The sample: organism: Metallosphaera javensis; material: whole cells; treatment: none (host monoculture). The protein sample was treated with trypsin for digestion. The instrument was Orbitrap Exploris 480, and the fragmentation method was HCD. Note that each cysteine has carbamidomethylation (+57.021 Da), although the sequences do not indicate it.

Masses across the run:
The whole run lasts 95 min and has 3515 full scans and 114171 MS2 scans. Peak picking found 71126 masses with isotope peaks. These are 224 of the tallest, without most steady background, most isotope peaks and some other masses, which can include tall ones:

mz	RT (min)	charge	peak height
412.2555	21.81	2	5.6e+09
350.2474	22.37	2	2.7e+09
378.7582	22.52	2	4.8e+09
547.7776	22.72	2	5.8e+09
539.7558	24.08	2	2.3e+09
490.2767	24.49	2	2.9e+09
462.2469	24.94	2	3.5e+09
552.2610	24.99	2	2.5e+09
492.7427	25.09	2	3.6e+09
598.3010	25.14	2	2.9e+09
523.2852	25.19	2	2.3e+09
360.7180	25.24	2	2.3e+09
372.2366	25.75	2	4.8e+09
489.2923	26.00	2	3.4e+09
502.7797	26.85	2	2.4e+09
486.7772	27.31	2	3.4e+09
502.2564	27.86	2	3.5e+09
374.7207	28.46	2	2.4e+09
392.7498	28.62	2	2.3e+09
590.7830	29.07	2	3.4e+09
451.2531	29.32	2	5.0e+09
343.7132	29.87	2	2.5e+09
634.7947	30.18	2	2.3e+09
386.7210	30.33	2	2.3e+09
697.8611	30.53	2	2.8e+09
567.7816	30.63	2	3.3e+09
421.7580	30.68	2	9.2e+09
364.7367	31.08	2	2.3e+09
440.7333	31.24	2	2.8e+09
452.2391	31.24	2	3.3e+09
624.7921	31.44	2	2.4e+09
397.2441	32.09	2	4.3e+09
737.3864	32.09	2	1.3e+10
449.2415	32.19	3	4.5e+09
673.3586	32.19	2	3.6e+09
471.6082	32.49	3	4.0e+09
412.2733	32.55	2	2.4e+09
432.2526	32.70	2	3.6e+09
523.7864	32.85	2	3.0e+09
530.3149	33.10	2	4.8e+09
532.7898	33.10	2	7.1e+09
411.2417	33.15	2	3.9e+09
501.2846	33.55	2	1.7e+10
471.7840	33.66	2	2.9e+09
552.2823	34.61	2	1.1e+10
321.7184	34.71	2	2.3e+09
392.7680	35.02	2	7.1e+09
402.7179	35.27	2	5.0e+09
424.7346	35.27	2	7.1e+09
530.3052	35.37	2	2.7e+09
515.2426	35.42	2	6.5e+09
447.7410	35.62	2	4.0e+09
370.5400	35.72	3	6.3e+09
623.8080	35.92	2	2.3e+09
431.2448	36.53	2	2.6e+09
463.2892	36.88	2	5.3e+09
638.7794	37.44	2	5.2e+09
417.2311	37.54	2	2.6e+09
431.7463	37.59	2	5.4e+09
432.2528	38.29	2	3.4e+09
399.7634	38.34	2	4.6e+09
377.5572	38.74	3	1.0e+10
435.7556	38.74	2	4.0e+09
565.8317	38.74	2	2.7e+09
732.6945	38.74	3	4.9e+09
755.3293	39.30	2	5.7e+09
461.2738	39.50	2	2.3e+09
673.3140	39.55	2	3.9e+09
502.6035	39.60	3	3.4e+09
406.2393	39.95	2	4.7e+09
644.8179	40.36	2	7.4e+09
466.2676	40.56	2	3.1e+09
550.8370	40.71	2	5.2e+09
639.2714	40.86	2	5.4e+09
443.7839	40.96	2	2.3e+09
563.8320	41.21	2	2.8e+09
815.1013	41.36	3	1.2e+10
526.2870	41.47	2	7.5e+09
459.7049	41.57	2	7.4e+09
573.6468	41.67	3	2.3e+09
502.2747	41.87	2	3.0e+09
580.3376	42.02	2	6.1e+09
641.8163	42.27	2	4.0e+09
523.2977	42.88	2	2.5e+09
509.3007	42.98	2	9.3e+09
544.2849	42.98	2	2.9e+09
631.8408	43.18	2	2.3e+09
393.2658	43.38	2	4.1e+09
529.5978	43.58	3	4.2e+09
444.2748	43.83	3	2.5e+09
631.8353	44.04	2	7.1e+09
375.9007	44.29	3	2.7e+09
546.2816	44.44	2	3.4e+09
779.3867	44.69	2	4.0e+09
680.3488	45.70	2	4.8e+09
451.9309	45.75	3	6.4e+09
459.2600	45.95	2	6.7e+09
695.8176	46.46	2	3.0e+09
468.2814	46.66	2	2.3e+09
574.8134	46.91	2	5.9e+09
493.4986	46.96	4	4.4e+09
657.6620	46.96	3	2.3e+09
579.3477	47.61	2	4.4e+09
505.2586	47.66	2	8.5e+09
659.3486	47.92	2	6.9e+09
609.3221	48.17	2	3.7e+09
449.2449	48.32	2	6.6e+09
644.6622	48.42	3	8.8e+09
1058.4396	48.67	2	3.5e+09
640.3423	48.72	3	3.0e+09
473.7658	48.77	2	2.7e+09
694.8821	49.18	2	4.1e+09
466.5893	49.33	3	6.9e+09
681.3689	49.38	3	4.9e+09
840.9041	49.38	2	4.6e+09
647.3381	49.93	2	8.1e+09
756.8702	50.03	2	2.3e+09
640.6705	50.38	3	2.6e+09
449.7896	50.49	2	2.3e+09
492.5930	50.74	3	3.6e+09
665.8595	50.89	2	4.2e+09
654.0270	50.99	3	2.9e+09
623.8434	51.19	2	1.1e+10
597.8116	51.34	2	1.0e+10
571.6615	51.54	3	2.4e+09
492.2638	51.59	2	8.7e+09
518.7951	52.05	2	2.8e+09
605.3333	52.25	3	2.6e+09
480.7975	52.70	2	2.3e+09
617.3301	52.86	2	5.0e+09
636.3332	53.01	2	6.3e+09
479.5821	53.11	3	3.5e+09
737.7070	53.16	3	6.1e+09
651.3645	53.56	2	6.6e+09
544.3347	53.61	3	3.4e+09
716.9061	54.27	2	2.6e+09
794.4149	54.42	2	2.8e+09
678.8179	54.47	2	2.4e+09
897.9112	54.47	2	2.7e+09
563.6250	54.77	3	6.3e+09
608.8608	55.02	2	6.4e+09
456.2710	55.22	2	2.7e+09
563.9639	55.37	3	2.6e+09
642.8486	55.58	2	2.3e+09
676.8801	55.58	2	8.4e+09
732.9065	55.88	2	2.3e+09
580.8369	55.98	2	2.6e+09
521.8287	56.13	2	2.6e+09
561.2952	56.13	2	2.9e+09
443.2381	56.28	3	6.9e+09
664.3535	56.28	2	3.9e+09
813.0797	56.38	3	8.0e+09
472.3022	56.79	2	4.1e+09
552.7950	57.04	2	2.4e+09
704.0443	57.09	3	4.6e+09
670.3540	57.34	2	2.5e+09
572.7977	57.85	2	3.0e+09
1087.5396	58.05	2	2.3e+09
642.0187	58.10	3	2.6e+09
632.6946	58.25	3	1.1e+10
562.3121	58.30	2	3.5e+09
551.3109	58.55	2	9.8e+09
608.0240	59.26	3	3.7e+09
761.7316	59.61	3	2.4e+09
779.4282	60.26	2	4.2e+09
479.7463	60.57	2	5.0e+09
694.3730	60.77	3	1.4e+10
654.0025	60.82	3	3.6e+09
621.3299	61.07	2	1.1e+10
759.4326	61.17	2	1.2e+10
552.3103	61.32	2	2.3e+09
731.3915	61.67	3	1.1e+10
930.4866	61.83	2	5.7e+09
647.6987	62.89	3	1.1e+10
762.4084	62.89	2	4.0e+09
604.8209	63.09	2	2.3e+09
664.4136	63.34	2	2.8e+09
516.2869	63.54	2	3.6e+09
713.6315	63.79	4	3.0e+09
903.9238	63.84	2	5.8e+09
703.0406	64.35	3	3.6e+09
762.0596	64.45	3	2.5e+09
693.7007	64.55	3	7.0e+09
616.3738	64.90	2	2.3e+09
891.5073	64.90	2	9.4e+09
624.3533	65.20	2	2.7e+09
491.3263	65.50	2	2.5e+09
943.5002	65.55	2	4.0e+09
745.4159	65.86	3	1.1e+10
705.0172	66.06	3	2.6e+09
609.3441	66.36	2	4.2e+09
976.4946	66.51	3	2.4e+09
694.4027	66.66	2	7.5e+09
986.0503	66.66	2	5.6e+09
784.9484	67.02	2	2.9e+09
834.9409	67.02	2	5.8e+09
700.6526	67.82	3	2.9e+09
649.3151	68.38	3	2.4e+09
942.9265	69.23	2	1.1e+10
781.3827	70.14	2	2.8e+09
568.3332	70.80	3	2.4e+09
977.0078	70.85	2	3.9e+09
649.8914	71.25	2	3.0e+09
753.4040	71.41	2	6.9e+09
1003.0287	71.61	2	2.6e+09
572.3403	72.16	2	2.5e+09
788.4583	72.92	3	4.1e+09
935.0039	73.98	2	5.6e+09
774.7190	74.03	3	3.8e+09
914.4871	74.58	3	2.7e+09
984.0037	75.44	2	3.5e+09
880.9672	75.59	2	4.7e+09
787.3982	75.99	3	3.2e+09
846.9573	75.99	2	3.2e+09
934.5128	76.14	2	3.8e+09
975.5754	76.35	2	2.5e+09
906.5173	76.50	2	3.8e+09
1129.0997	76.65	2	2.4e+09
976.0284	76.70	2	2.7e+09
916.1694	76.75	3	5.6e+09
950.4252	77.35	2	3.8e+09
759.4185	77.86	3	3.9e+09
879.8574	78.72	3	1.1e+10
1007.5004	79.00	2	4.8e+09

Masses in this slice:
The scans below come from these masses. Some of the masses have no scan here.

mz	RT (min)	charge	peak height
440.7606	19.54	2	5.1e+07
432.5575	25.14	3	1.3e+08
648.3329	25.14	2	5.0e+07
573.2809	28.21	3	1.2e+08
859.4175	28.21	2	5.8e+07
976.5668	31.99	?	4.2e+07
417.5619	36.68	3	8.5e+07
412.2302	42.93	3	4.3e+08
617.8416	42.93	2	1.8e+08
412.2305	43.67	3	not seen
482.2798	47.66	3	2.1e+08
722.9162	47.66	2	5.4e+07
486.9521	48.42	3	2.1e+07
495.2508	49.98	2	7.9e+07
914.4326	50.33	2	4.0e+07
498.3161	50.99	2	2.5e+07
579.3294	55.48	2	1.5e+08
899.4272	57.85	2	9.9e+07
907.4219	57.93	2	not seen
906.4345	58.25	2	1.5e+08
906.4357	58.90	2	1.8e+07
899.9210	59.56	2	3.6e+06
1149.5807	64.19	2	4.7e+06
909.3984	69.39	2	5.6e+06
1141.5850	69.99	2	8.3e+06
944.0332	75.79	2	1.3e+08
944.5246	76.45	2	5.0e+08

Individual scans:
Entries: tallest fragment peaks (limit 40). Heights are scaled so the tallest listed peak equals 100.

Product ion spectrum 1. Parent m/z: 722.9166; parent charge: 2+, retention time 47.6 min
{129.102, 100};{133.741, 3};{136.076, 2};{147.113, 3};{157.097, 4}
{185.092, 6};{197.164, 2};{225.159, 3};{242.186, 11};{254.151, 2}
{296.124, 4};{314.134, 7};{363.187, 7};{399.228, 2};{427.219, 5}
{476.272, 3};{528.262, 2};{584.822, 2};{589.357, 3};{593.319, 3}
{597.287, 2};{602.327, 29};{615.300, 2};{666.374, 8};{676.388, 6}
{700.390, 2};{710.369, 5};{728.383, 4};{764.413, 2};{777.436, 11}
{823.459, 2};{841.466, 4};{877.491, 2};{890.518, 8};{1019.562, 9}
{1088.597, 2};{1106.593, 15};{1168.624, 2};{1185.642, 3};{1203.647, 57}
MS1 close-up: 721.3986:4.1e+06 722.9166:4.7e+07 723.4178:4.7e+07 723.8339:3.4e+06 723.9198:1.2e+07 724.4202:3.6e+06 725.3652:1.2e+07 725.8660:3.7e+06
Fragment matches: 147.113 (y1 +K), 363.187 (y3 +SE), 476.272 (y4 +I), 589.357 (y5 +L), 676.388 (y6 +S), 777.436 (y7 +T), 890.518 (y8 +L), 1019.562 (y9 +E), 1106.593 (y10 +S), 1203.647 (y11 +P), 602.327 (y11++), 666.374 (y12++ +K), 242.186 (b2 +LK), 129.102 (y1-H2O), 1185.642 (y11-H2O), 593.319 (y11-H2O++), 225.159 (b2-NH3), 157.097 (int(PS-CO)), 185.092 (int(PS)), 296.124 (int(PSE-H2O)), 314.134 (int(PSE)), 427.219 (int(PSEL)), 615.300 (int(PSELTS))
Putative peptide: LKPSELTSLISEK [99%]

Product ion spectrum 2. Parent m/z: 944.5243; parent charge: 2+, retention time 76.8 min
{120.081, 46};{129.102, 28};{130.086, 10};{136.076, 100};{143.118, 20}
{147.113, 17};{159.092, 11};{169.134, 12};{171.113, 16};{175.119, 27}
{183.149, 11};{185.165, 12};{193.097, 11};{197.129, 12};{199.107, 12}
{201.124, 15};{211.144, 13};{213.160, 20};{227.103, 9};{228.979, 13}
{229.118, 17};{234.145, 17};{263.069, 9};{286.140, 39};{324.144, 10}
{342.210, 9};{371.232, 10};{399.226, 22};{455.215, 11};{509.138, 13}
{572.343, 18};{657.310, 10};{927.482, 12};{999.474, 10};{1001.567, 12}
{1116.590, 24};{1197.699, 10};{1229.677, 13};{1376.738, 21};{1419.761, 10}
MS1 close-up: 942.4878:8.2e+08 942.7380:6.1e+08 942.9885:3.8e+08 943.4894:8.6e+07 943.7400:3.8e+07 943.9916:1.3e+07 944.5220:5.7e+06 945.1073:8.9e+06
Fragment matches: 147.113 (y1 +K), 234.145 (y2 +S), 572.343 (y6), 1001.567 (y11), 1116.590 (y12 +N(+0.98)), 1229.677 (y13 +L), 1376.738 (y14 +F), 171.113 (b2 +GI), 286.140 (b3 +D), 399.226 (b4 +L), 129.102 (y1-H2O), 130.086 (y1-NH3), 927.482 (b9-NH3), 143.118 (a2), 371.232 (a4), 201.124 (int(LS)), 229.118 (int(ID)), 120.081 (immonium F)
Putative peptide: GIDLIFLN(+0.98)GTTGLGPALSK [99%]

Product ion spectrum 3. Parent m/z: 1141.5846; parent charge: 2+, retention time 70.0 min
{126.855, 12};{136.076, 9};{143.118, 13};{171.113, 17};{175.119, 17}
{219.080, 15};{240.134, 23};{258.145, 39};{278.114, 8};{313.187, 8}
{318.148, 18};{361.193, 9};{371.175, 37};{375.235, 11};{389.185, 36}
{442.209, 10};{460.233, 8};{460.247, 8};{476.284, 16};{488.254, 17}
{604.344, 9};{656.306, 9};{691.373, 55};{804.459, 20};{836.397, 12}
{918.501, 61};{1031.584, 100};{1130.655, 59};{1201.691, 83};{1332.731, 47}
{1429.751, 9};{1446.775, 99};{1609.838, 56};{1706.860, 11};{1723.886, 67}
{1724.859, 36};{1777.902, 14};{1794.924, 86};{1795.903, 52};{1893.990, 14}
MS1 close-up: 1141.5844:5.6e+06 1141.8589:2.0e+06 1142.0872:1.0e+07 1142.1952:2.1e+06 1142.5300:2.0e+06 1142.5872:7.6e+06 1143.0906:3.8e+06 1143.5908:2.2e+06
Fragment matches: 175.119 (y1 +R), 375.235 (y3 +SL), 476.284 (y4 +T), 604.344 (y5 +Q), 691.373 (y6 +S), 804.459 (y7 +I), 918.501 (y8 +N), 1031.584 (y9 +L), 1130.655 (y10 +V), 1201.691 (y11 +A), 1332.731 (y12 +M), 1446.775 (y13 +N), 1609.838 (y14 +Y), 1723.886 (y15 +N), 1794.924 (y16 +A), 1893.990 (y17 +V), 171.113 (b2 +AV), 258.145 (b3 +S), 389.185 (b4 +M), 488.254 (b5 +V), 836.397 (b8 +ANY), 1429.751 (y13-NH3), 1706.860 (y15-NH3), 1777.902 (y16-NH3), 240.134 (b3-H2O), 371.175 (b4-H2O), 656.306 (b7-NH3), 143.118 (a2), 361.193 (a4), 219.080 (int(SM)), 278.114 (int(NY)), 318.148 (int(VSM)), 136.076 (immonium Y)
Putative peptide: AVSMVANYNMAVLNISQTSLR [99%]

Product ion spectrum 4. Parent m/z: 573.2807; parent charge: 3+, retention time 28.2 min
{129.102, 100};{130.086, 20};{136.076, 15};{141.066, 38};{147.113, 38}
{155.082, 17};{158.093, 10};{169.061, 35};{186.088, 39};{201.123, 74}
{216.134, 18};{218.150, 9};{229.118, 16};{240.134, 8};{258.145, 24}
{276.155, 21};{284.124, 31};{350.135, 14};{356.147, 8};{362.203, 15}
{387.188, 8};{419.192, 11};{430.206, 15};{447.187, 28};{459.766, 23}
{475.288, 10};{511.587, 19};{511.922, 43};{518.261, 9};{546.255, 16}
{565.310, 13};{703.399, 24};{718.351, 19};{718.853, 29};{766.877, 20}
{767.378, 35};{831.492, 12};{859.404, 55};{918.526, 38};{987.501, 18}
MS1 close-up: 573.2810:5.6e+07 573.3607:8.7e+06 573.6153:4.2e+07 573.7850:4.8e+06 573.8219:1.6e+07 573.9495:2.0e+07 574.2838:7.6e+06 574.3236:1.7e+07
Fragment matches: 147.113 (y1 +K), 276.155 (y2 +E), 859.404 (y7), 430.206 (y7++), 987.501 (y8 +K), 718.351 (y12++), 766.877 (y13++ +P), 511.587 (y13+++), 186.088 (b2 +AN), 129.102 (y1-H2O), 130.086 (y1-NH3), 258.145 (y2-H2O), 387.188 (y3-H2O), 169.061 (b2-NH3), 158.093 (a2), 284.124 (int(PGE)), 350.135 (int(GEY)), 356.147 (int(PEE)), 447.187 (int(PGEY)), 546.255 (int(PGEYV)), 136.076 (immonium Y), 718.853 (y12++ M+1), 767.378 (y13++ M+1)
Putative peptide: ANPGEYVKPEEVEEK [90%]

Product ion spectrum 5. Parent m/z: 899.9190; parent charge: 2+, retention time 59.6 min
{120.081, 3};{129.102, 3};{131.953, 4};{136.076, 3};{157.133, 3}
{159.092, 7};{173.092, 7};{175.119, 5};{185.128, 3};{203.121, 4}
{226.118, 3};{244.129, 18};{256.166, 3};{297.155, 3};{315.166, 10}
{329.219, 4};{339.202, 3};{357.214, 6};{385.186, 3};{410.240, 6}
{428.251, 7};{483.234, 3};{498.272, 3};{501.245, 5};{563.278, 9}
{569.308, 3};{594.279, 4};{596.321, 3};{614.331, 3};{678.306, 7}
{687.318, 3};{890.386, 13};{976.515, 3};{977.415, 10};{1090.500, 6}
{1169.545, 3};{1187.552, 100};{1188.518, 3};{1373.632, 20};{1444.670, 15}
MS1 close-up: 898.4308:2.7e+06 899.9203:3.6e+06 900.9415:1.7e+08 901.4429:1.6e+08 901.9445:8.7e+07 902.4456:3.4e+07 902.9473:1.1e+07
Fragment matches: none
Putative peptide: not identified

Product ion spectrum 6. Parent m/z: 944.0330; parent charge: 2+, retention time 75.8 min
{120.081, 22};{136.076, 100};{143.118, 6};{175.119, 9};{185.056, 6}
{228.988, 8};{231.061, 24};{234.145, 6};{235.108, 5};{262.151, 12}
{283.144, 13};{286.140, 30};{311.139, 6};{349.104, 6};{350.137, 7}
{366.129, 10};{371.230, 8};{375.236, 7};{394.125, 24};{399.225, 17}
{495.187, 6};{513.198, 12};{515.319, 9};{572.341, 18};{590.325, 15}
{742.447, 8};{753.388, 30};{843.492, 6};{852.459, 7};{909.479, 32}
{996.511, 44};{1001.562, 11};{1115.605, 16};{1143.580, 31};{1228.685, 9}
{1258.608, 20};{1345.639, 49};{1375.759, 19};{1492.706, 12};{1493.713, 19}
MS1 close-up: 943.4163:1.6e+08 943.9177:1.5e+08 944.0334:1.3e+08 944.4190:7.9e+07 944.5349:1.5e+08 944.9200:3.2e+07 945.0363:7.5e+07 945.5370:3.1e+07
Relative to scan 2, this peptide measures about 0.98 Da lighter. The peaks in common include that scan's b3, b4, y2, y6 and y11. Shifted by that mass: that scan's y12 to 1115.605, y13 to 1228.685, y14 to 1375.759.
Fragment matches: 234.145 (y2 +SK), 515.319 (y5 +PAL), 572.341 (y6 +G), 742.447 (y8 +GL), 843.492 (y9 +T), 1001.562 (y11 +GT), 1115.605 (y12 +N), 1228.685 (y13 +L), 1375.759 (y14 +F), 286.140 (b3 +GID), 399.225 (b4 +L), 143.118 (a2), 371.230 (a4), 120.081 (immonium F)
Putative peptide: GIDLIFLNGTTGLGPALSK [99%]

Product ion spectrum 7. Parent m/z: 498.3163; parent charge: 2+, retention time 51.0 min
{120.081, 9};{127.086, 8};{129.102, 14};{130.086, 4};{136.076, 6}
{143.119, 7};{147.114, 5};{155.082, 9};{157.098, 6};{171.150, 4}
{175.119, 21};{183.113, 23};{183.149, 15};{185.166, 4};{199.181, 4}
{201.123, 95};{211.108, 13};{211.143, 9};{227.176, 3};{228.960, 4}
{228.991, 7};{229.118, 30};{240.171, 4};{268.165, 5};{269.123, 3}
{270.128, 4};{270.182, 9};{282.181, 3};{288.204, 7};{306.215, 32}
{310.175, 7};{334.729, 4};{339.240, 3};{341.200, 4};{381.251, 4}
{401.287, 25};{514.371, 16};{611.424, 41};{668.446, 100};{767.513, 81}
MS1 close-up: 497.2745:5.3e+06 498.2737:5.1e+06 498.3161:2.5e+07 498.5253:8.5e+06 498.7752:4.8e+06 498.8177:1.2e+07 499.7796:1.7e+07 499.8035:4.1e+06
Fragment matches: 175.119 (y1 +R), 288.204 (y2 +I), 401.287 (y3 +L), 514.371 (y4 +I), 611.424 (y5 +P), 306.215 (y5++), 668.446 (y6 +G), 334.729 (y6++), 767.513 (y7 +V), 229.118 (b2 +EV), 211.108 (b2-H2O), 310.175 (b3-H2O), 201.123 (a2), 127.086 (int(GP-CO)), 129.102 (int(VG-CO)), 155.082 (int(GP)), 157.098 (int(VG)), 183.149 (int(PI-CO)), 199.181 (int(IL-CO)), 211.143 (int(PI)), 227.176 (int(IL)), 268.165 (int(GPI)), 381.251 (int(GPIL))
Putative peptide: EVVGPILIR [99%]

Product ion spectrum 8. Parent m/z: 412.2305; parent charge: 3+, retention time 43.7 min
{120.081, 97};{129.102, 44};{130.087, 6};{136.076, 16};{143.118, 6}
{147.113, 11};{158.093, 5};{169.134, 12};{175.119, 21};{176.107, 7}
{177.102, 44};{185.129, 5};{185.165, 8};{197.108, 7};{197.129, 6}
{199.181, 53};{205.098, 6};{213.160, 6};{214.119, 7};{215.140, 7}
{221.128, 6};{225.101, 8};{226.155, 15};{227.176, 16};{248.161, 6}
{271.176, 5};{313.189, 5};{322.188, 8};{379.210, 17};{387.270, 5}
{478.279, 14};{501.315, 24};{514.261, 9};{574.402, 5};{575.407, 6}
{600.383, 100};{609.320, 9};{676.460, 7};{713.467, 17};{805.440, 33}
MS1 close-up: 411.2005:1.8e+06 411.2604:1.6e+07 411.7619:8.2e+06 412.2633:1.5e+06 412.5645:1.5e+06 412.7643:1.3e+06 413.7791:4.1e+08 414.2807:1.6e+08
Fragment matches: 175.119 (y1 +R), 322.188 (y2 +F), 379.210 (y3 +G), 478.279 (y4 +V), 609.320 (y5 +M), 805.440 (y7 +PV), 205.098 (b2 +GF), 158.093 (y1-NH3), 177.102 (a2), 120.081 (immonium F)
Putative peptide: GFPKPVMVGFR [99%]

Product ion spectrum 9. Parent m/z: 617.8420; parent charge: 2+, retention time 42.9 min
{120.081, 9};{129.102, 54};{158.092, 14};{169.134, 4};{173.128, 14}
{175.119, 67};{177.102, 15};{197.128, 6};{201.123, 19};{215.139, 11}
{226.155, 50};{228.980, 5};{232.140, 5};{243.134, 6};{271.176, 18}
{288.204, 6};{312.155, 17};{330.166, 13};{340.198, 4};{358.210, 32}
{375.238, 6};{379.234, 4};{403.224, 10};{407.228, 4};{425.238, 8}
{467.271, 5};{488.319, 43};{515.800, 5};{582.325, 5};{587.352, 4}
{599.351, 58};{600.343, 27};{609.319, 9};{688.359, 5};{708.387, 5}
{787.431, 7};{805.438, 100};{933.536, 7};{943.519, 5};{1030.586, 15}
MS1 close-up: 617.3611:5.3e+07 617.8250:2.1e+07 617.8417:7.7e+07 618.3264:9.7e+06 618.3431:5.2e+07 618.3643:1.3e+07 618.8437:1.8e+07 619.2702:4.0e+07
The same neutral mass as scan 8, at another charge. The peaks in common include that scan's y1, y5 and y7.
Fragment matches: 175.119 (y1 +R), 609.319 (y5), 708.387 (y6 +V), 805.438 (y7 +P), 403.224 (y7++), 933.536 (y8 +K), 467.271 (y8++), 1030.586 (y9 +P), 515.800 (y9++), 158.092 (y1-NH3), 177.102 (a2), 120.081 (immonium F)
Putative peptide: GFPKPVMVGFR [99%]

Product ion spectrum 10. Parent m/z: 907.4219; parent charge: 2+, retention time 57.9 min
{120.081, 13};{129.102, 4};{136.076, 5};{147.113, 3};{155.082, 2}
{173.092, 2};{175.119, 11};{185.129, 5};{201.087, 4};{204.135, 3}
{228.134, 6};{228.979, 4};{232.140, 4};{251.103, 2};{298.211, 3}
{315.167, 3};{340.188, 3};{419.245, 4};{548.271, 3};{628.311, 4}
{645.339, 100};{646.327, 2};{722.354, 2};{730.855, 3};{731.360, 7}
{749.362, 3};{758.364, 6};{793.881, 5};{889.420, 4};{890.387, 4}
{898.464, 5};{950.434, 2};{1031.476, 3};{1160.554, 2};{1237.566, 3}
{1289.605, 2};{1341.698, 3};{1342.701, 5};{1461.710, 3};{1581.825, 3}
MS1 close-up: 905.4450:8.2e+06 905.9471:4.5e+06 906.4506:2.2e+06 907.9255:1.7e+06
Fragment matches: 147.113 (y1 +K), 950.434 (y9), 1237.566 (y11 +TW), 228.134 (b2 +VQ), 315.167 (b3 +S), 129.102 (y1-H2O), 136.076 (immonium Y)
Putative peptide: VQSYVTWGELNM(+15.99)DGAK [90%]

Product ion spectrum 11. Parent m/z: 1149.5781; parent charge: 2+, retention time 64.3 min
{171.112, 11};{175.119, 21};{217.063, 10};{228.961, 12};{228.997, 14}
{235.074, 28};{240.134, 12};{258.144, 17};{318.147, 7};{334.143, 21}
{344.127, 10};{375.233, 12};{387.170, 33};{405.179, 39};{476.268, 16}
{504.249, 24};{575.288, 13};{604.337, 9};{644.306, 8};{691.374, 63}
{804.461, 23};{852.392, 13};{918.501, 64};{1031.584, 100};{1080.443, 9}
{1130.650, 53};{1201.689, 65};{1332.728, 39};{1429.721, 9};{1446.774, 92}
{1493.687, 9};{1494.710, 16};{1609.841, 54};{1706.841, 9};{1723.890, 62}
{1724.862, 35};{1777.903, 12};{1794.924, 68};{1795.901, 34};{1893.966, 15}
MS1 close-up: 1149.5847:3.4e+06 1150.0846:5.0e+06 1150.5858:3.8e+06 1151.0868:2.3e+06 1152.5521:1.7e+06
Compared with scan 3, this peptide measures about 15.99 Da heavier. Shared peaks include that scan's y10, y11, y12, y13, y14, y15, y16 and y17. Moved by the same mass: scan 3's b4 to 405.179, b5 to 504.249, b8 to 852.392.
Fragment matches: 175.119 (y1 +R), 375.233 (y3 +SL), 604.337 (y5 +QT), 691.374 (y6 +S), 804.461 (y7 +I), 918.501 (y8 +N), 1031.584 (y9 +L), 1130.650 (y10 +V), 1201.689 (y11 +A), 1332.728 (y12 +M), 1446.774 (y13 +N), 1609.841 (y14 +Y), 1723.890 (y15 +N), 1794.924 (y16 +A), 1893.966 (y17 +V), 171.112 (b2 +AV), 258.144 (b3 +S), 405.179 (b4 +M(+15.99)), 504.249 (b5 +V), 575.288 (b6 +A), 852.392 (b8 +NY), 1494.710 (b14), 1706.841 (y15-NH3), 1777.903 (y16-NH3), 240.134 (b3-H2O), 387.170 (b4-H2O), 1080.443 (b10-NH3), 217.063 (int(SM(+15.99)-H2O)), 235.074 (int(SM(+15.99))), 318.147 (int(M(+15.99)VA)), 334.143 (int(VSM(+15.99)))
Putative peptide: AVSM(+15.99)VANYNMAVLNISQTSLR [99%]

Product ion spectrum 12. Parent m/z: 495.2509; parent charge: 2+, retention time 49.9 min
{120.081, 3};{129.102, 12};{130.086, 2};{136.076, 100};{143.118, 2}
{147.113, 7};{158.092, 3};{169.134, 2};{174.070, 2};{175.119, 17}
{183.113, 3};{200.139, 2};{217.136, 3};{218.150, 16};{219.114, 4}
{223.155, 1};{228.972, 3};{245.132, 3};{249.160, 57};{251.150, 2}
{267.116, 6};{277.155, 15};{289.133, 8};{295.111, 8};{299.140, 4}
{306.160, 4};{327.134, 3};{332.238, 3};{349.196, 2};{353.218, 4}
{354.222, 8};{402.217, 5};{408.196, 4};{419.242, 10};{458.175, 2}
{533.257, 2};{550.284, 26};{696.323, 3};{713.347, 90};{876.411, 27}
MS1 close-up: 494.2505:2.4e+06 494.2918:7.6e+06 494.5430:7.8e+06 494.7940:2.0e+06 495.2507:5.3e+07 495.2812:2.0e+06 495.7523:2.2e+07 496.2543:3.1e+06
Fragment matches: 175.119 (y1 +R), 306.160 (y2 +M), 419.242 (y3 +L), 550.284 (y4 +M), 713.347 (y5 +Y), 876.411 (y6 +Y), 277.155 (b2 +LY), 158.092 (y1-NH3), 289.133 (y2-NH3), 402.217 (y3-NH3), 533.257 (y4-NH3), 696.323 (y5-NH3), 249.160 (a2), 217.136 (int(ML-CO)), 245.132 (int(ML)), 267.116 (int(YM-CO)), 295.111 (int(YM)), 299.140 (int(YY-CO)), 327.134 (int(YY)), 408.196 (int(YML)), 458.175 (int(YYM)), 136.076 (immonium Y)
Putative peptide: LYYMLMR [99%]

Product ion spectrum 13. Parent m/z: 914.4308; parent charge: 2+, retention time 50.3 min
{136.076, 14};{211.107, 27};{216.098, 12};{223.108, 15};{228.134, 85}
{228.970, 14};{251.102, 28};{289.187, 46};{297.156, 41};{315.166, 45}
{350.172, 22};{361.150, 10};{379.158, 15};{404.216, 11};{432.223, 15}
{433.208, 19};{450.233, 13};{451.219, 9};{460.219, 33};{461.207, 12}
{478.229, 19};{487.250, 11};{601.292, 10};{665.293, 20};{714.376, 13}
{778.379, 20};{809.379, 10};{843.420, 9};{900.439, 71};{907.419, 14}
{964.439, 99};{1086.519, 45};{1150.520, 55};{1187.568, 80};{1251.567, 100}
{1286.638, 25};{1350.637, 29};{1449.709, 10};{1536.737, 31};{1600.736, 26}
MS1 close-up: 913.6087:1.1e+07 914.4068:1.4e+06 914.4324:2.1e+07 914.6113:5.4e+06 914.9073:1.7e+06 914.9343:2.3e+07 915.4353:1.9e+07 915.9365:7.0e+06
Fragment matches: none
Putative peptide: none found

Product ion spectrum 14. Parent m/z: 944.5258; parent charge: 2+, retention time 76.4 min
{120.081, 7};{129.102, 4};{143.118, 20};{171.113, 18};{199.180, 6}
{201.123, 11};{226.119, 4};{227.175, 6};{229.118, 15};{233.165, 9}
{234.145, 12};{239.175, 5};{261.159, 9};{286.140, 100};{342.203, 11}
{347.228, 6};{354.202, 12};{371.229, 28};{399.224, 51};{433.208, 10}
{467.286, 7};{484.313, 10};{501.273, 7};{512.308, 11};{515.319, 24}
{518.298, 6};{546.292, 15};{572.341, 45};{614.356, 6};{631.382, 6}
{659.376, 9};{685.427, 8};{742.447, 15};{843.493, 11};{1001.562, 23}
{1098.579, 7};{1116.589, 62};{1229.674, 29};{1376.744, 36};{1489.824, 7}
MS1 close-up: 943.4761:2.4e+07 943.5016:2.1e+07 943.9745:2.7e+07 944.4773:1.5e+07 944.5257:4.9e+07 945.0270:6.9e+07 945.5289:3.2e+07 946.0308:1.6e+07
Same precursor as scan 2 and at about the same time. The peaks in common include that scan's b3, b4, y2, y6, y11, y12, y13 and y14.
Fragment matches: 234.145 (y2 +SK), 347.228 (y3 +L), 515.319 (y5 +PA), 572.341 (y6 +G), 685.427 (y7 +L), 742.447 (y8 +G), 843.493 (y9 +T), 1001.562 (y11 +GT), 1116.589 (y12 +N(+0.98)), 1229.674 (y13 +L), 1376.744 (y14 +F), 1489.824 (y15 +I), 171.113 (b2 +GI), 286.140 (b3 +D), 399.224 (b4 +L), 512.308 (b5 +I), 659.376 (b6 +F), 129.102 (y1-H2O), 1098.579 (y12-H2O), 143.118 (a2), 371.229 (a4), 484.313 (a5), 631.382 (a6), 199.180 (int(LI-CO)), 201.123 (int(LS)), 226.119 (int(GPA)), 227.175 (int(LI)), 229.118 (int(ID)), 233.165 (int(IF-CO)), 261.159 (int(IF)), 342.203 (int(IDL)), 433.208 (int(FLN(+0.98)G)), 120.081 (immonium F)
Putative peptide: GIDLIFLN(+0.98)GTTGLGPALSK [99%]

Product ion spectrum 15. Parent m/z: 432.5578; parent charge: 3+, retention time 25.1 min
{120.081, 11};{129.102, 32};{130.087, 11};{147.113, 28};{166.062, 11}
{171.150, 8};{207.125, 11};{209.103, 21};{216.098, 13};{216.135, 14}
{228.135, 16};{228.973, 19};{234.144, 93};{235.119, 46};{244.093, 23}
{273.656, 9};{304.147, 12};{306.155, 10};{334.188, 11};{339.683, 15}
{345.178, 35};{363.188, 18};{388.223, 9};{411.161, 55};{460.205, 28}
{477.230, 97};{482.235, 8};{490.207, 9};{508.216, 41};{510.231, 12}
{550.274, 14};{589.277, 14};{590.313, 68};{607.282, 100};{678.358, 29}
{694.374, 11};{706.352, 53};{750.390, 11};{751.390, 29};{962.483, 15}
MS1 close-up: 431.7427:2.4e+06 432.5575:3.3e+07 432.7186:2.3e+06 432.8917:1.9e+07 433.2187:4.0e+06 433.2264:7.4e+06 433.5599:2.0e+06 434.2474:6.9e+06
Fragment matches: 147.113 (y1 +K), 234.144 (y2 +S), 363.188 (y3 +E), 477.230 (y4 +N), 590.313 (y5 +L), 962.483 (y9), 550.274 (y10++ +H), 334.188 (b3 +VPH), 607.282 (b6 +ASD), 304.147 (b6++), 706.352 (b7 +V), 129.102 (y1-H2O), 130.087 (y1-NH3), 216.135 (y2-H2O), 345.178 (y3-H2O), 460.205 (y4-NH3), 589.277 (b6-H2O), 678.358 (a7), 207.125 (int(PH-CO)), 209.103 (int(HA)), 216.098 (int(NE-CO)), 228.135 (int(LN)), 235.119 (int(PH)), 244.093 (int(NE)), 306.155 (int(PHA)), 411.161 (int(HASD)), 508.216 (int(PHASD))
Putative peptide: VPHASDVLNESK [99%]

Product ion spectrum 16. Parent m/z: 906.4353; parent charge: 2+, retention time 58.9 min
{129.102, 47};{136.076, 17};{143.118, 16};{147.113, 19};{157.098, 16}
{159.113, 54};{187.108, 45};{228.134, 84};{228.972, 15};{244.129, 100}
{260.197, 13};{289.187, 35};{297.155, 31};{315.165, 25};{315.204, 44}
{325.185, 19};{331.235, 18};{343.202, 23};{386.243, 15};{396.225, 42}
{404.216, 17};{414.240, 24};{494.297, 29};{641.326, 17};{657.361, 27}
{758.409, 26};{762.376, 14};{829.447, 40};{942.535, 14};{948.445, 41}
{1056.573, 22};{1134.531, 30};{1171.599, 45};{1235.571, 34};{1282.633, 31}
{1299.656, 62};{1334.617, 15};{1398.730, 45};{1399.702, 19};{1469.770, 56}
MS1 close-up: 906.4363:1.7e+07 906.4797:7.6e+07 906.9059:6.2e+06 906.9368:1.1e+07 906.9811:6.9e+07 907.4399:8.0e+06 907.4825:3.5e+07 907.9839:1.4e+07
Fragment matches: none
Putative peptide: no confident match

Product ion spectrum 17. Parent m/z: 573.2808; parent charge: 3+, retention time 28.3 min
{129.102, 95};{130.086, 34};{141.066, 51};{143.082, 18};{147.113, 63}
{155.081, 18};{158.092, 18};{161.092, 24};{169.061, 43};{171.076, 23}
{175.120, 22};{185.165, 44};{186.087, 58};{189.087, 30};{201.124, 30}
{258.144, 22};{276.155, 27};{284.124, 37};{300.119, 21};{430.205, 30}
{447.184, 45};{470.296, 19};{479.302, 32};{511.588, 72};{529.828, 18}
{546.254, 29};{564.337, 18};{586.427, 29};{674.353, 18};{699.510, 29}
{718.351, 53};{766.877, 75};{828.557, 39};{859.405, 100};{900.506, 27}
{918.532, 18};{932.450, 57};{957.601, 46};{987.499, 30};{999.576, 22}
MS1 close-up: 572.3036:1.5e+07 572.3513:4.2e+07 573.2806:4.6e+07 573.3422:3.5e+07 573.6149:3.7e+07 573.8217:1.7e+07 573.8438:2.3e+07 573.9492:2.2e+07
Same precursor as scan 4 and at about the same time. Recurring here: that scan's y1, y2, y7, y7++, y8, y12++, y13++ and y13+++.
Fragment matches: 147.113 (y1 +K), 276.155 (y2 +E), 859.405 (y7), 430.205 (y7++), 987.499 (y8 +K), 718.351 (y12++), 766.877 (y13++ +P), 511.588 (y13+++), 186.087 (b2 +AN), 129.102 (y1-H2O), 130.086 (y1-NH3), 258.144 (y2-H2O), 169.061 (b2-NH3), 158.092 (a2), 284.124 (int(PGE)), 447.184 (int(PGEY)), 546.254 (int(PGEYV)), 674.353 (int(PGEYVK))
Putative peptide: ANPGEYVKPEEVEEK [90%]

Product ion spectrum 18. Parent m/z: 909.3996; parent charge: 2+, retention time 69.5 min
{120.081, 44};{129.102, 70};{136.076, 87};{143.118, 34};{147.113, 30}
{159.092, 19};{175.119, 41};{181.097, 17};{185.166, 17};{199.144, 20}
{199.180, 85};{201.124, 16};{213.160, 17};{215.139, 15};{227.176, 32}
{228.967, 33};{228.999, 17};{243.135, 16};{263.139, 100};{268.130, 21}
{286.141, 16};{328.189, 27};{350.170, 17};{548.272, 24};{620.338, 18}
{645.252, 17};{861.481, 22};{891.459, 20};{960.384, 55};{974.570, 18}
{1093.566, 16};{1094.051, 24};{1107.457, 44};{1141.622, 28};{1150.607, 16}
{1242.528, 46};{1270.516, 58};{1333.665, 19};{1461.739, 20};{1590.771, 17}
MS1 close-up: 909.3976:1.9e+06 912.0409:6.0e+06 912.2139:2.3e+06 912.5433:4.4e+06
Fragment matches: 263.139 (y2 +PF), 350.170 (y3 +S), 548.272 (y5 +PT), 645.252 (b5), 960.384 (b8 +SID), 1107.457 (b9 +F), 1270.516 (b10 +Y), 1242.528 (a10), 268.130 (int(PTS-H2O)), 286.141 (int(PTS)), 120.081 (immonium F), 136.076 (immonium Y)
Putative peptide: RDEEDSIDFYPTSPF [85%]; else another sequence or form [15%]

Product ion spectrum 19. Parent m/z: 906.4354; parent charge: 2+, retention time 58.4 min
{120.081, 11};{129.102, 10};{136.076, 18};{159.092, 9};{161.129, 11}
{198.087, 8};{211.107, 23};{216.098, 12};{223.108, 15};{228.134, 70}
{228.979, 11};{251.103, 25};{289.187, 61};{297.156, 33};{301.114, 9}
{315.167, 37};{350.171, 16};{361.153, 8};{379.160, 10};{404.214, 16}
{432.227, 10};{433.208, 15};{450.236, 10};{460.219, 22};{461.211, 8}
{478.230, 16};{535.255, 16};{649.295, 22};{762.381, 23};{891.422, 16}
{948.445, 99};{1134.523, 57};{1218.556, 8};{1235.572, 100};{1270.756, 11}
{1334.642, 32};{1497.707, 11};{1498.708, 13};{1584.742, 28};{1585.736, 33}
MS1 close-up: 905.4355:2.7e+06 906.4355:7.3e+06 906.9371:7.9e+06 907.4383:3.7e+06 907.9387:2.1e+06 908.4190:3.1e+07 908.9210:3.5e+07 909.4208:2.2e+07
Fragment matches: none
Putative peptide: no reliable match

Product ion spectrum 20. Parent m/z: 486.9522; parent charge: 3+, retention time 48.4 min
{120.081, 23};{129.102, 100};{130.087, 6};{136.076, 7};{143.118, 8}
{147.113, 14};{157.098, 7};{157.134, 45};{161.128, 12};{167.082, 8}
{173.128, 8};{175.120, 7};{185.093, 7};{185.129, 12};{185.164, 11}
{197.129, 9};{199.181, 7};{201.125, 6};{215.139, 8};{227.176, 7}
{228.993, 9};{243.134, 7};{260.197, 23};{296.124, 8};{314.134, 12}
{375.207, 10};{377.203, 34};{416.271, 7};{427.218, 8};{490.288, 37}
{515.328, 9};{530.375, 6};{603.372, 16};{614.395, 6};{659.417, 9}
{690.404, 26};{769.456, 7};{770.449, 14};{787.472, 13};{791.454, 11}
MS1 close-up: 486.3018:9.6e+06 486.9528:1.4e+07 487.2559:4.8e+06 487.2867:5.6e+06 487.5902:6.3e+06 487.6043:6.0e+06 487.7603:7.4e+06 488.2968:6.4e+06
Compared with scan 1, this peptide measures about 14.02 Da heavier. Shared peaks include scan 1's y1. Moved by the same mass: scan 1's y3 to 377.203, y4 to 490.288, y5 to 603.372, y6 to 690.404, y7 to 791.454.
Fragment matches: 147.113 (y1 +K), 377.203 (y3 +SE(+14.02)), 490.288 (y4 +I), 603.372 (y5 +L), 690.404 (y6 +S), 791.454 (y7 +T), 129.102 (y1-H2O), 130.087 (y1-NH3), 296.124 (int(PSE-H2O)), 314.134 (int(PSE)), 427.218 (int(PSEL))
Putative peptide: LKPSELTSLISE(+14.02)K [85%]; else another sequence or form [15%]

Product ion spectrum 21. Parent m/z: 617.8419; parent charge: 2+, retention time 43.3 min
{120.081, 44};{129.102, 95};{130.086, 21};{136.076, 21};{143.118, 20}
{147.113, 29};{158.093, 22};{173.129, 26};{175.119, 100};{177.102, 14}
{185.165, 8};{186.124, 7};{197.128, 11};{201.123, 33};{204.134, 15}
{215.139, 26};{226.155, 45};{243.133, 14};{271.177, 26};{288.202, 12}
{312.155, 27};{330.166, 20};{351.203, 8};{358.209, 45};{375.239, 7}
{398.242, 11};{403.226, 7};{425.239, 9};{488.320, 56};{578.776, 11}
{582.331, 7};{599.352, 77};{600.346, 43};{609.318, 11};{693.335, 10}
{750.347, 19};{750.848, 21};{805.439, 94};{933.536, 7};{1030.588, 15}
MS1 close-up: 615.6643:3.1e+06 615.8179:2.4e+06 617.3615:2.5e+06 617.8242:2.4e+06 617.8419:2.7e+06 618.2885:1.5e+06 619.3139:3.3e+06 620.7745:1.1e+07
The same precursor as scan 9 and at about the same time. Recurring here: that scan's y1, y5, y7, y7++, y8 and y9.
Fragment matches: 175.119 (y1 +R), 609.318 (y5), 805.439 (y7 +PV), 403.226 (y7++), 933.536 (y8 +K), 1030.588 (y9 +P), 158.093 (y1-NH3), 177.102 (a2), 120.081 (immonium F)
Putative peptide: GFPKPVMVGFR [99%]

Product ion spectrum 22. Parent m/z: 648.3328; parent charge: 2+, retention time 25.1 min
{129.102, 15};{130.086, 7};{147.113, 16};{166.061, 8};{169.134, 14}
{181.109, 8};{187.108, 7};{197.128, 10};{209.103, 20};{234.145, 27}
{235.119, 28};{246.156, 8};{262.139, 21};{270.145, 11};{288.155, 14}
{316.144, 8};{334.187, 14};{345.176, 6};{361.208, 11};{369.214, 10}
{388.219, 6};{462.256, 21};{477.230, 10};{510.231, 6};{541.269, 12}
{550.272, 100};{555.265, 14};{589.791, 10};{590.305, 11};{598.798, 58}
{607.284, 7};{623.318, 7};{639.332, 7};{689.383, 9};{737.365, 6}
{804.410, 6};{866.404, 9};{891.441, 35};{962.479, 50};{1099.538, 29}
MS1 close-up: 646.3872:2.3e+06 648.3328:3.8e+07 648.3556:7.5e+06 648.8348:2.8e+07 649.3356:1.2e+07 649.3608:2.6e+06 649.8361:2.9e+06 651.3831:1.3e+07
The same neutral mass as scan 15, in a different charge state and at about the same time. Shared peaks include that scan's b3, b6, y1, y2, y4, y9 and y10++.
Fragment matches: 147.113 (y1 +K), 234.145 (y2 +S), 477.230 (y4 +NE), 689.383 (y6 +VL), 804.410 (y7 +D), 891.441 (y8 +S), 962.479 (y9 +A), 1099.538 (y10 +H), 550.272 (y10++), 598.798 (y11++ +P), 197.128 (b2 +VP), 334.187 (b3 +H), 607.284 (b6 +ASD), 129.102 (y1-H2O), 130.086 (y1-NH3), 345.176 (y3-H2O), 541.269 (y10-H2O++), 589.791 (y11-H2O++), 169.134 (a2), 639.332 (prec-H2O++), 181.109 (int(HA-CO)), 209.103 (int(HA)), 235.119 (int(PH))
Putative peptide: VPHASDVLNESK [99%]

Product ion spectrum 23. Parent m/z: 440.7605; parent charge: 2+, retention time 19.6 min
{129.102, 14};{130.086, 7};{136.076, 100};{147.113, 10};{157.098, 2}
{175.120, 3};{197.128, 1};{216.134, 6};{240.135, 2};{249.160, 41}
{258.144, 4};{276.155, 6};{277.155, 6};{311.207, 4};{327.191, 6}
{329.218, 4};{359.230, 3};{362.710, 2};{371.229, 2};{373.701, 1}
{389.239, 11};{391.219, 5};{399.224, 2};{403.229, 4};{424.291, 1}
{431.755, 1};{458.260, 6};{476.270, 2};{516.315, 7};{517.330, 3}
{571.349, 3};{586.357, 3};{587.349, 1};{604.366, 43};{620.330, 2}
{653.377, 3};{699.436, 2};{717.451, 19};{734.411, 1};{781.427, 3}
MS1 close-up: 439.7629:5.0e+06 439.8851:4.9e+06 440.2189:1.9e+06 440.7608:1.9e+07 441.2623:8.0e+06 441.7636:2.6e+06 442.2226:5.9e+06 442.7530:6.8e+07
Fragment matches: 147.113 (y1 +K), 276.155 (y2 +E), 389.239 (y3 +L), 517.330 (y4 +K), 604.366 (y5 +S), 717.451 (y6 +L), 359.230 (y6++), 277.155 (b2 +YL), 734.411 (b6), 129.102 (y1-H2O), 130.086 (y1-NH3), 258.144 (y2-H2O), 371.229 (y3-H2O), 586.357 (y5-H2O), 699.436 (y6-H2O), 587.349 (b5-H2O), 249.160 (a2), 431.755 (prec-H2O++), 216.134 (int(SK)), 311.207 (int(LSK-H2O)), 329.218 (int(LSK)), 458.260 (int(SKLE)), 136.076 (immonium Y)
Putative peptide: YLSKLEK [99%]

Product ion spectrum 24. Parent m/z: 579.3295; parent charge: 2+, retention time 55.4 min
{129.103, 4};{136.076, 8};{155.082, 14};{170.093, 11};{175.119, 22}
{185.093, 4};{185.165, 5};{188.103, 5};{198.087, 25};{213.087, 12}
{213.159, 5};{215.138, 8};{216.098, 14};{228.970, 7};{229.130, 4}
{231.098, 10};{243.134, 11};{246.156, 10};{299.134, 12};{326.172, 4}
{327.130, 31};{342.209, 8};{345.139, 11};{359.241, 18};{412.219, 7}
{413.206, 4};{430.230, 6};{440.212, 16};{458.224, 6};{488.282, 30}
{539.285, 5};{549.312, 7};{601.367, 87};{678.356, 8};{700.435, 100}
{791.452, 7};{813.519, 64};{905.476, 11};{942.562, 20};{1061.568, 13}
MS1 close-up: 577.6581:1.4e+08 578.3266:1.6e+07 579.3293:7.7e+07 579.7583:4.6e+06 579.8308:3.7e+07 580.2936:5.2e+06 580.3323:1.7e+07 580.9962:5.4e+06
Fragment matches: 175.119 (y1 +R), 246.156 (y2 +A), 359.241 (y3 +L), 488.282 (y4 +T(+27.99)), 601.367 (y5 +L), 700.435 (y6 +V), 813.519 (y7 +L), 942.562 (y8 +E), 216.098 (b3 +GGT), 345.139 (b4 +E), 458.224 (b5 +L), 229.130 (y2-NH3), 342.209 (y3-NH3), 198.087 (b3-H2O), 327.130 (b4-H2O), 440.212 (b5-H2O), 539.285 (b6-H2O), 188.103 (a3), 430.230 (a5), 185.165 (int(LV-CO)), 213.087 (int(TE-H2O)), 213.159 (int(LV)), 215.138 (int(EL-CO)), 231.098 (int(TE)), 243.134 (int(EL))
Putative peptide: GGTELVLT(+27.99)LAR [90%]

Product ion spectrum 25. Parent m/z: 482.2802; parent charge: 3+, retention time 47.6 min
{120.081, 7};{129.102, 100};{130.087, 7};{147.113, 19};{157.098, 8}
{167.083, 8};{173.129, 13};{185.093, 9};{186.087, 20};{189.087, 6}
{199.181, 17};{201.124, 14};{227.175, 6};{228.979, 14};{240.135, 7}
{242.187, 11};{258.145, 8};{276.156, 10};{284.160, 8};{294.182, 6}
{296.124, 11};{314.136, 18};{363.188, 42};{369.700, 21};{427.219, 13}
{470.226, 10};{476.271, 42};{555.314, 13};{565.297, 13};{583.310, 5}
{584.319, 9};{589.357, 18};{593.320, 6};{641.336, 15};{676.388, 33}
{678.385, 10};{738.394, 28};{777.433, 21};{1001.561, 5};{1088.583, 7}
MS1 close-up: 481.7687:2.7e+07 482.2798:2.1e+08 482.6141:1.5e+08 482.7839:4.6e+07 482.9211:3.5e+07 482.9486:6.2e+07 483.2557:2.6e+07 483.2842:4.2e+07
Same neutral mass as scan 1, in a different charge state and at about the same time. Recurring here: scan 1's b2, y1, y3, y4, y5, y6 and y7.
Fragment matches: 147.113 (y1 +K), 276.156 (y2 +E), 363.188 (y3 +S), 476.271 (y4 +I), 589.357 (y5 +L), 676.388 (y6 +S), 777.433 (y7 +T), 242.187 (b2 +LK), 555.314 (b5 +PSE), 129.102 (y1-H2O), 130.087 (y1-NH3), 258.145 (y2-H2O), 1001.561 (y9-H2O), 1088.583 (y10-H2O), 593.320 (y11-H2O++), 296.124 (int(PSE-H2O)), 314.136 (int(PSE)), 427.219 (int(PSEL))
Putative peptide: LKPSELTSLISEK [99%]

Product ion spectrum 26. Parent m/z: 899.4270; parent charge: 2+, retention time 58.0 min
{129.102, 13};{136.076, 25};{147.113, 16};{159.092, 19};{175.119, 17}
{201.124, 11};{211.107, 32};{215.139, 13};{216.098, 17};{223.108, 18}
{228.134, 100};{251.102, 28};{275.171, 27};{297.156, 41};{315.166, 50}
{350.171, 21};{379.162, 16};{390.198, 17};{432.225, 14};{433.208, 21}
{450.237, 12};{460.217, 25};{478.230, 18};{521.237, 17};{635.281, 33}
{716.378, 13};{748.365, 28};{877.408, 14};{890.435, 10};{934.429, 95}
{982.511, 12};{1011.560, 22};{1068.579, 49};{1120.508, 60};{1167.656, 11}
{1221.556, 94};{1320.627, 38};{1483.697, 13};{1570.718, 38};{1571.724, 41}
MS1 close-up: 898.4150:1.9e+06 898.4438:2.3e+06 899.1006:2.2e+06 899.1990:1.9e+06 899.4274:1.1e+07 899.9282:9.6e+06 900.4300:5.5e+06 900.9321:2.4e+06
Compared with scan 10, the neutral mass is about 15.99 Da lighter. Recurring here: that scan's b2, b3 and y1. Moved by the same mass: that scan's y9 to 934.429, y11 to 1221.556.
Fragment matches: 147.113 (y1 +K), 275.171 (y3 +GA), 390.198 (y4 +D), 521.237 (y5 +M), 635.281 (y6 +N), 748.365 (y7 +L), 877.408 (y8 +E), 934.429 (y9 +G), 1120.508 (y10 +W), 1221.556 (y11 +T), 1320.627 (y12 +V), 1483.697 (y13 +Y), 1570.718 (y14 +S), 228.134 (b2 +VQ), 315.166 (b3 +S), 478.230 (b4 +Y), 129.102 (y1-H2O), 201.124 (y2-NH3), 211.107 (b2-NH3), 297.156 (b3-H2O), 460.217 (b4-H2O), 450.237 (a4), 216.098 (int(QS)), 223.108 (int(SY-CO)), 251.102 (int(SY)), 350.171 (int(SYV)), 379.162 (int(QSY)), 136.076 (immonium Y), 159.092 (immonium W), 1571.724 (y14 M+1)
Putative peptide: VQSYVTWGELNMDGAK [99%]

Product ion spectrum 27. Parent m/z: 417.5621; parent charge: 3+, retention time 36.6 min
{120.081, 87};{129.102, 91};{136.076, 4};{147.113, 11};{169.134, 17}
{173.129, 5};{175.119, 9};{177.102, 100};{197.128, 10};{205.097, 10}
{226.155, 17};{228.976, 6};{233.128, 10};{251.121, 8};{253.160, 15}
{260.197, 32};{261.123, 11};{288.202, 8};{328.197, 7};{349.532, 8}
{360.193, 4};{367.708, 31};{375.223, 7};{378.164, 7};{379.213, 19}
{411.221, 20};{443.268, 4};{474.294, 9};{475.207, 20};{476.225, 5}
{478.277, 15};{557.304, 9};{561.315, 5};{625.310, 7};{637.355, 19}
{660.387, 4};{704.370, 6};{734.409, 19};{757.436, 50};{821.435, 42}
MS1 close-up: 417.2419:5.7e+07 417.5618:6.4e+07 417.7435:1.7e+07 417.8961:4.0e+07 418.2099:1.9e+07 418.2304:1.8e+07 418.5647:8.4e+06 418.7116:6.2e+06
Relative to scan 8, this peptide measures about 15.99 Da heavier. Recurring here: scan 8's b2, y1, y3 and y4. Moved by the same mass: that scan's y5 to 625.310, y7 to 821.435.
Fragment matches: 175.119 (y1 +R), 379.213 (y3 +GF), 478.277 (y4 +V), 625.310 (y5 +M(+15.99)), 821.435 (y7 +PV), 411.221 (y7++), 349.532 (y9+++ +PK), 205.097 (b2 +GF), 561.315 (y5-CH4SO), 660.387 (y6-CH4SO), 757.436 (y7-CH4SO), 177.102 (a2), 226.155 (int(PK)), 120.081 (immonium F)
Putative peptide: GFPKPVM(+15.99)VGFR [99%]
Further peaks fit a co-eluting peptide: VPYVDLK/2 at m/z 417.24, with 147.113 (y1), 197.128 (b2), 260.197 (y2), 360.193 (b3), 375.223 (y3), 474.294 (y4), 637.355 (y5), 734.409 (y6)

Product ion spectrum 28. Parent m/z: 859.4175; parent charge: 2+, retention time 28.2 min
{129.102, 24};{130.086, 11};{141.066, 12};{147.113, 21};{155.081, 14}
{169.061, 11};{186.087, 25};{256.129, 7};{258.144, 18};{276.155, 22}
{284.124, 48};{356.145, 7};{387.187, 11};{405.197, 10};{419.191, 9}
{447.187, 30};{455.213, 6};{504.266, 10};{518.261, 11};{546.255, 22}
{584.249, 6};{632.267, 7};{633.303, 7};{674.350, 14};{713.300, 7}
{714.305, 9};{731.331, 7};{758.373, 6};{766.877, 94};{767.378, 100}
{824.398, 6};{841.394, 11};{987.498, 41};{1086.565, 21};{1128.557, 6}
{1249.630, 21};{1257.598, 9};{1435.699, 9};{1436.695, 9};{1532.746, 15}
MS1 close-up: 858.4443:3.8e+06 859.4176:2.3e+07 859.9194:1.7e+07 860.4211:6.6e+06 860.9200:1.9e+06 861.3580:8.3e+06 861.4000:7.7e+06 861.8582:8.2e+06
Same neutral mass as scan 17, at another charge and at about the same time. Recurring here: scan 17's b2, y1, y2, y8 and y13++.
Fragment matches: 147.113 (y1 +K), 276.155 (y2 +E), 405.197 (y3 +E), 504.266 (y4 +V), 633.303 (y5 +E), 987.498 (y8 +KPE), 1086.565 (y9 +V), 1249.630 (y10 +Y), 1435.699 (y12 +GE), 1532.746 (y13 +P), 766.877 (y13++), 186.087 (b2 +AN), 632.267 (b6), 731.331 (b7 +V), 129.102 (y1-H2O), 130.086 (y1-NH3), 258.144 (y2-H2O), 387.187 (y3-H2O), 841.394 (y7-H2O), 169.061 (b2-NH3), 714.305 (b7-NH3), 155.081 (int(PG)), 284.124 (int(PGE)), 356.145 (int(PEE)), 447.187 (int(PGEY)), 455.213 (int(PEEV)), 546.255 (int(PGEYV)), 674.350 (int(PGEYVK)), 713.300 (int(PEEVEE)), 767.378 (y13++ M+1), 1436.695 (y12 M+1)
Putative peptide: ANPGEYVKPEEVEEK [99%]

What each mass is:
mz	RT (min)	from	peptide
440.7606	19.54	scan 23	YLSKLEK
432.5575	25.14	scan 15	VPHASDVLNESK
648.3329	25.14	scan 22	VPHASDVLNESK
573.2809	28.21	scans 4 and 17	ANPGEYVKPEEVEEK
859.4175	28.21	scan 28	ANPGEYVKPEEVEEK
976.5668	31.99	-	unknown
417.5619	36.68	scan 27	GFPKPVM(+15.99)VGFR
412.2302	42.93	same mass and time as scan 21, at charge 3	GFPKPVMVGFR
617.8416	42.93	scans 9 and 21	GFPKPVMVGFR
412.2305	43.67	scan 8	GFPKPVMVGFR
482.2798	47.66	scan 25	LKPSELTSLISEK
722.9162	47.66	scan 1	LKPSELTSLISEK
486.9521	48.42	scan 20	LKPSELTSLISE(+14.02)K
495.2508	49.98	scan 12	LYYMLMR
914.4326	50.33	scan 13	unknown
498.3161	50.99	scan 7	EVVGPILIR
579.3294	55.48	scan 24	GGTELVLT(+27.99)LAR
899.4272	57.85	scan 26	VQSYVTWGELNMDGAK
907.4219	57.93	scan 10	VQSYVTWGELNM(+15.99)DGAK
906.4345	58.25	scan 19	unknown
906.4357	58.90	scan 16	unknown
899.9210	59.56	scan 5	unknown
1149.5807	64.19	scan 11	AVSM(+15.99)VANYNMAVLNISQTSLR
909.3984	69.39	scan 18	RDEEDSIDFYPTSPF
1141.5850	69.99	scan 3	AVSMVANYNMAVLNISQTSLR
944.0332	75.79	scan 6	GIDLIFLNGTTGLGPALSK
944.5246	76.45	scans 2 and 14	GIDLIFLN(+0.98)GTTGLGPALSK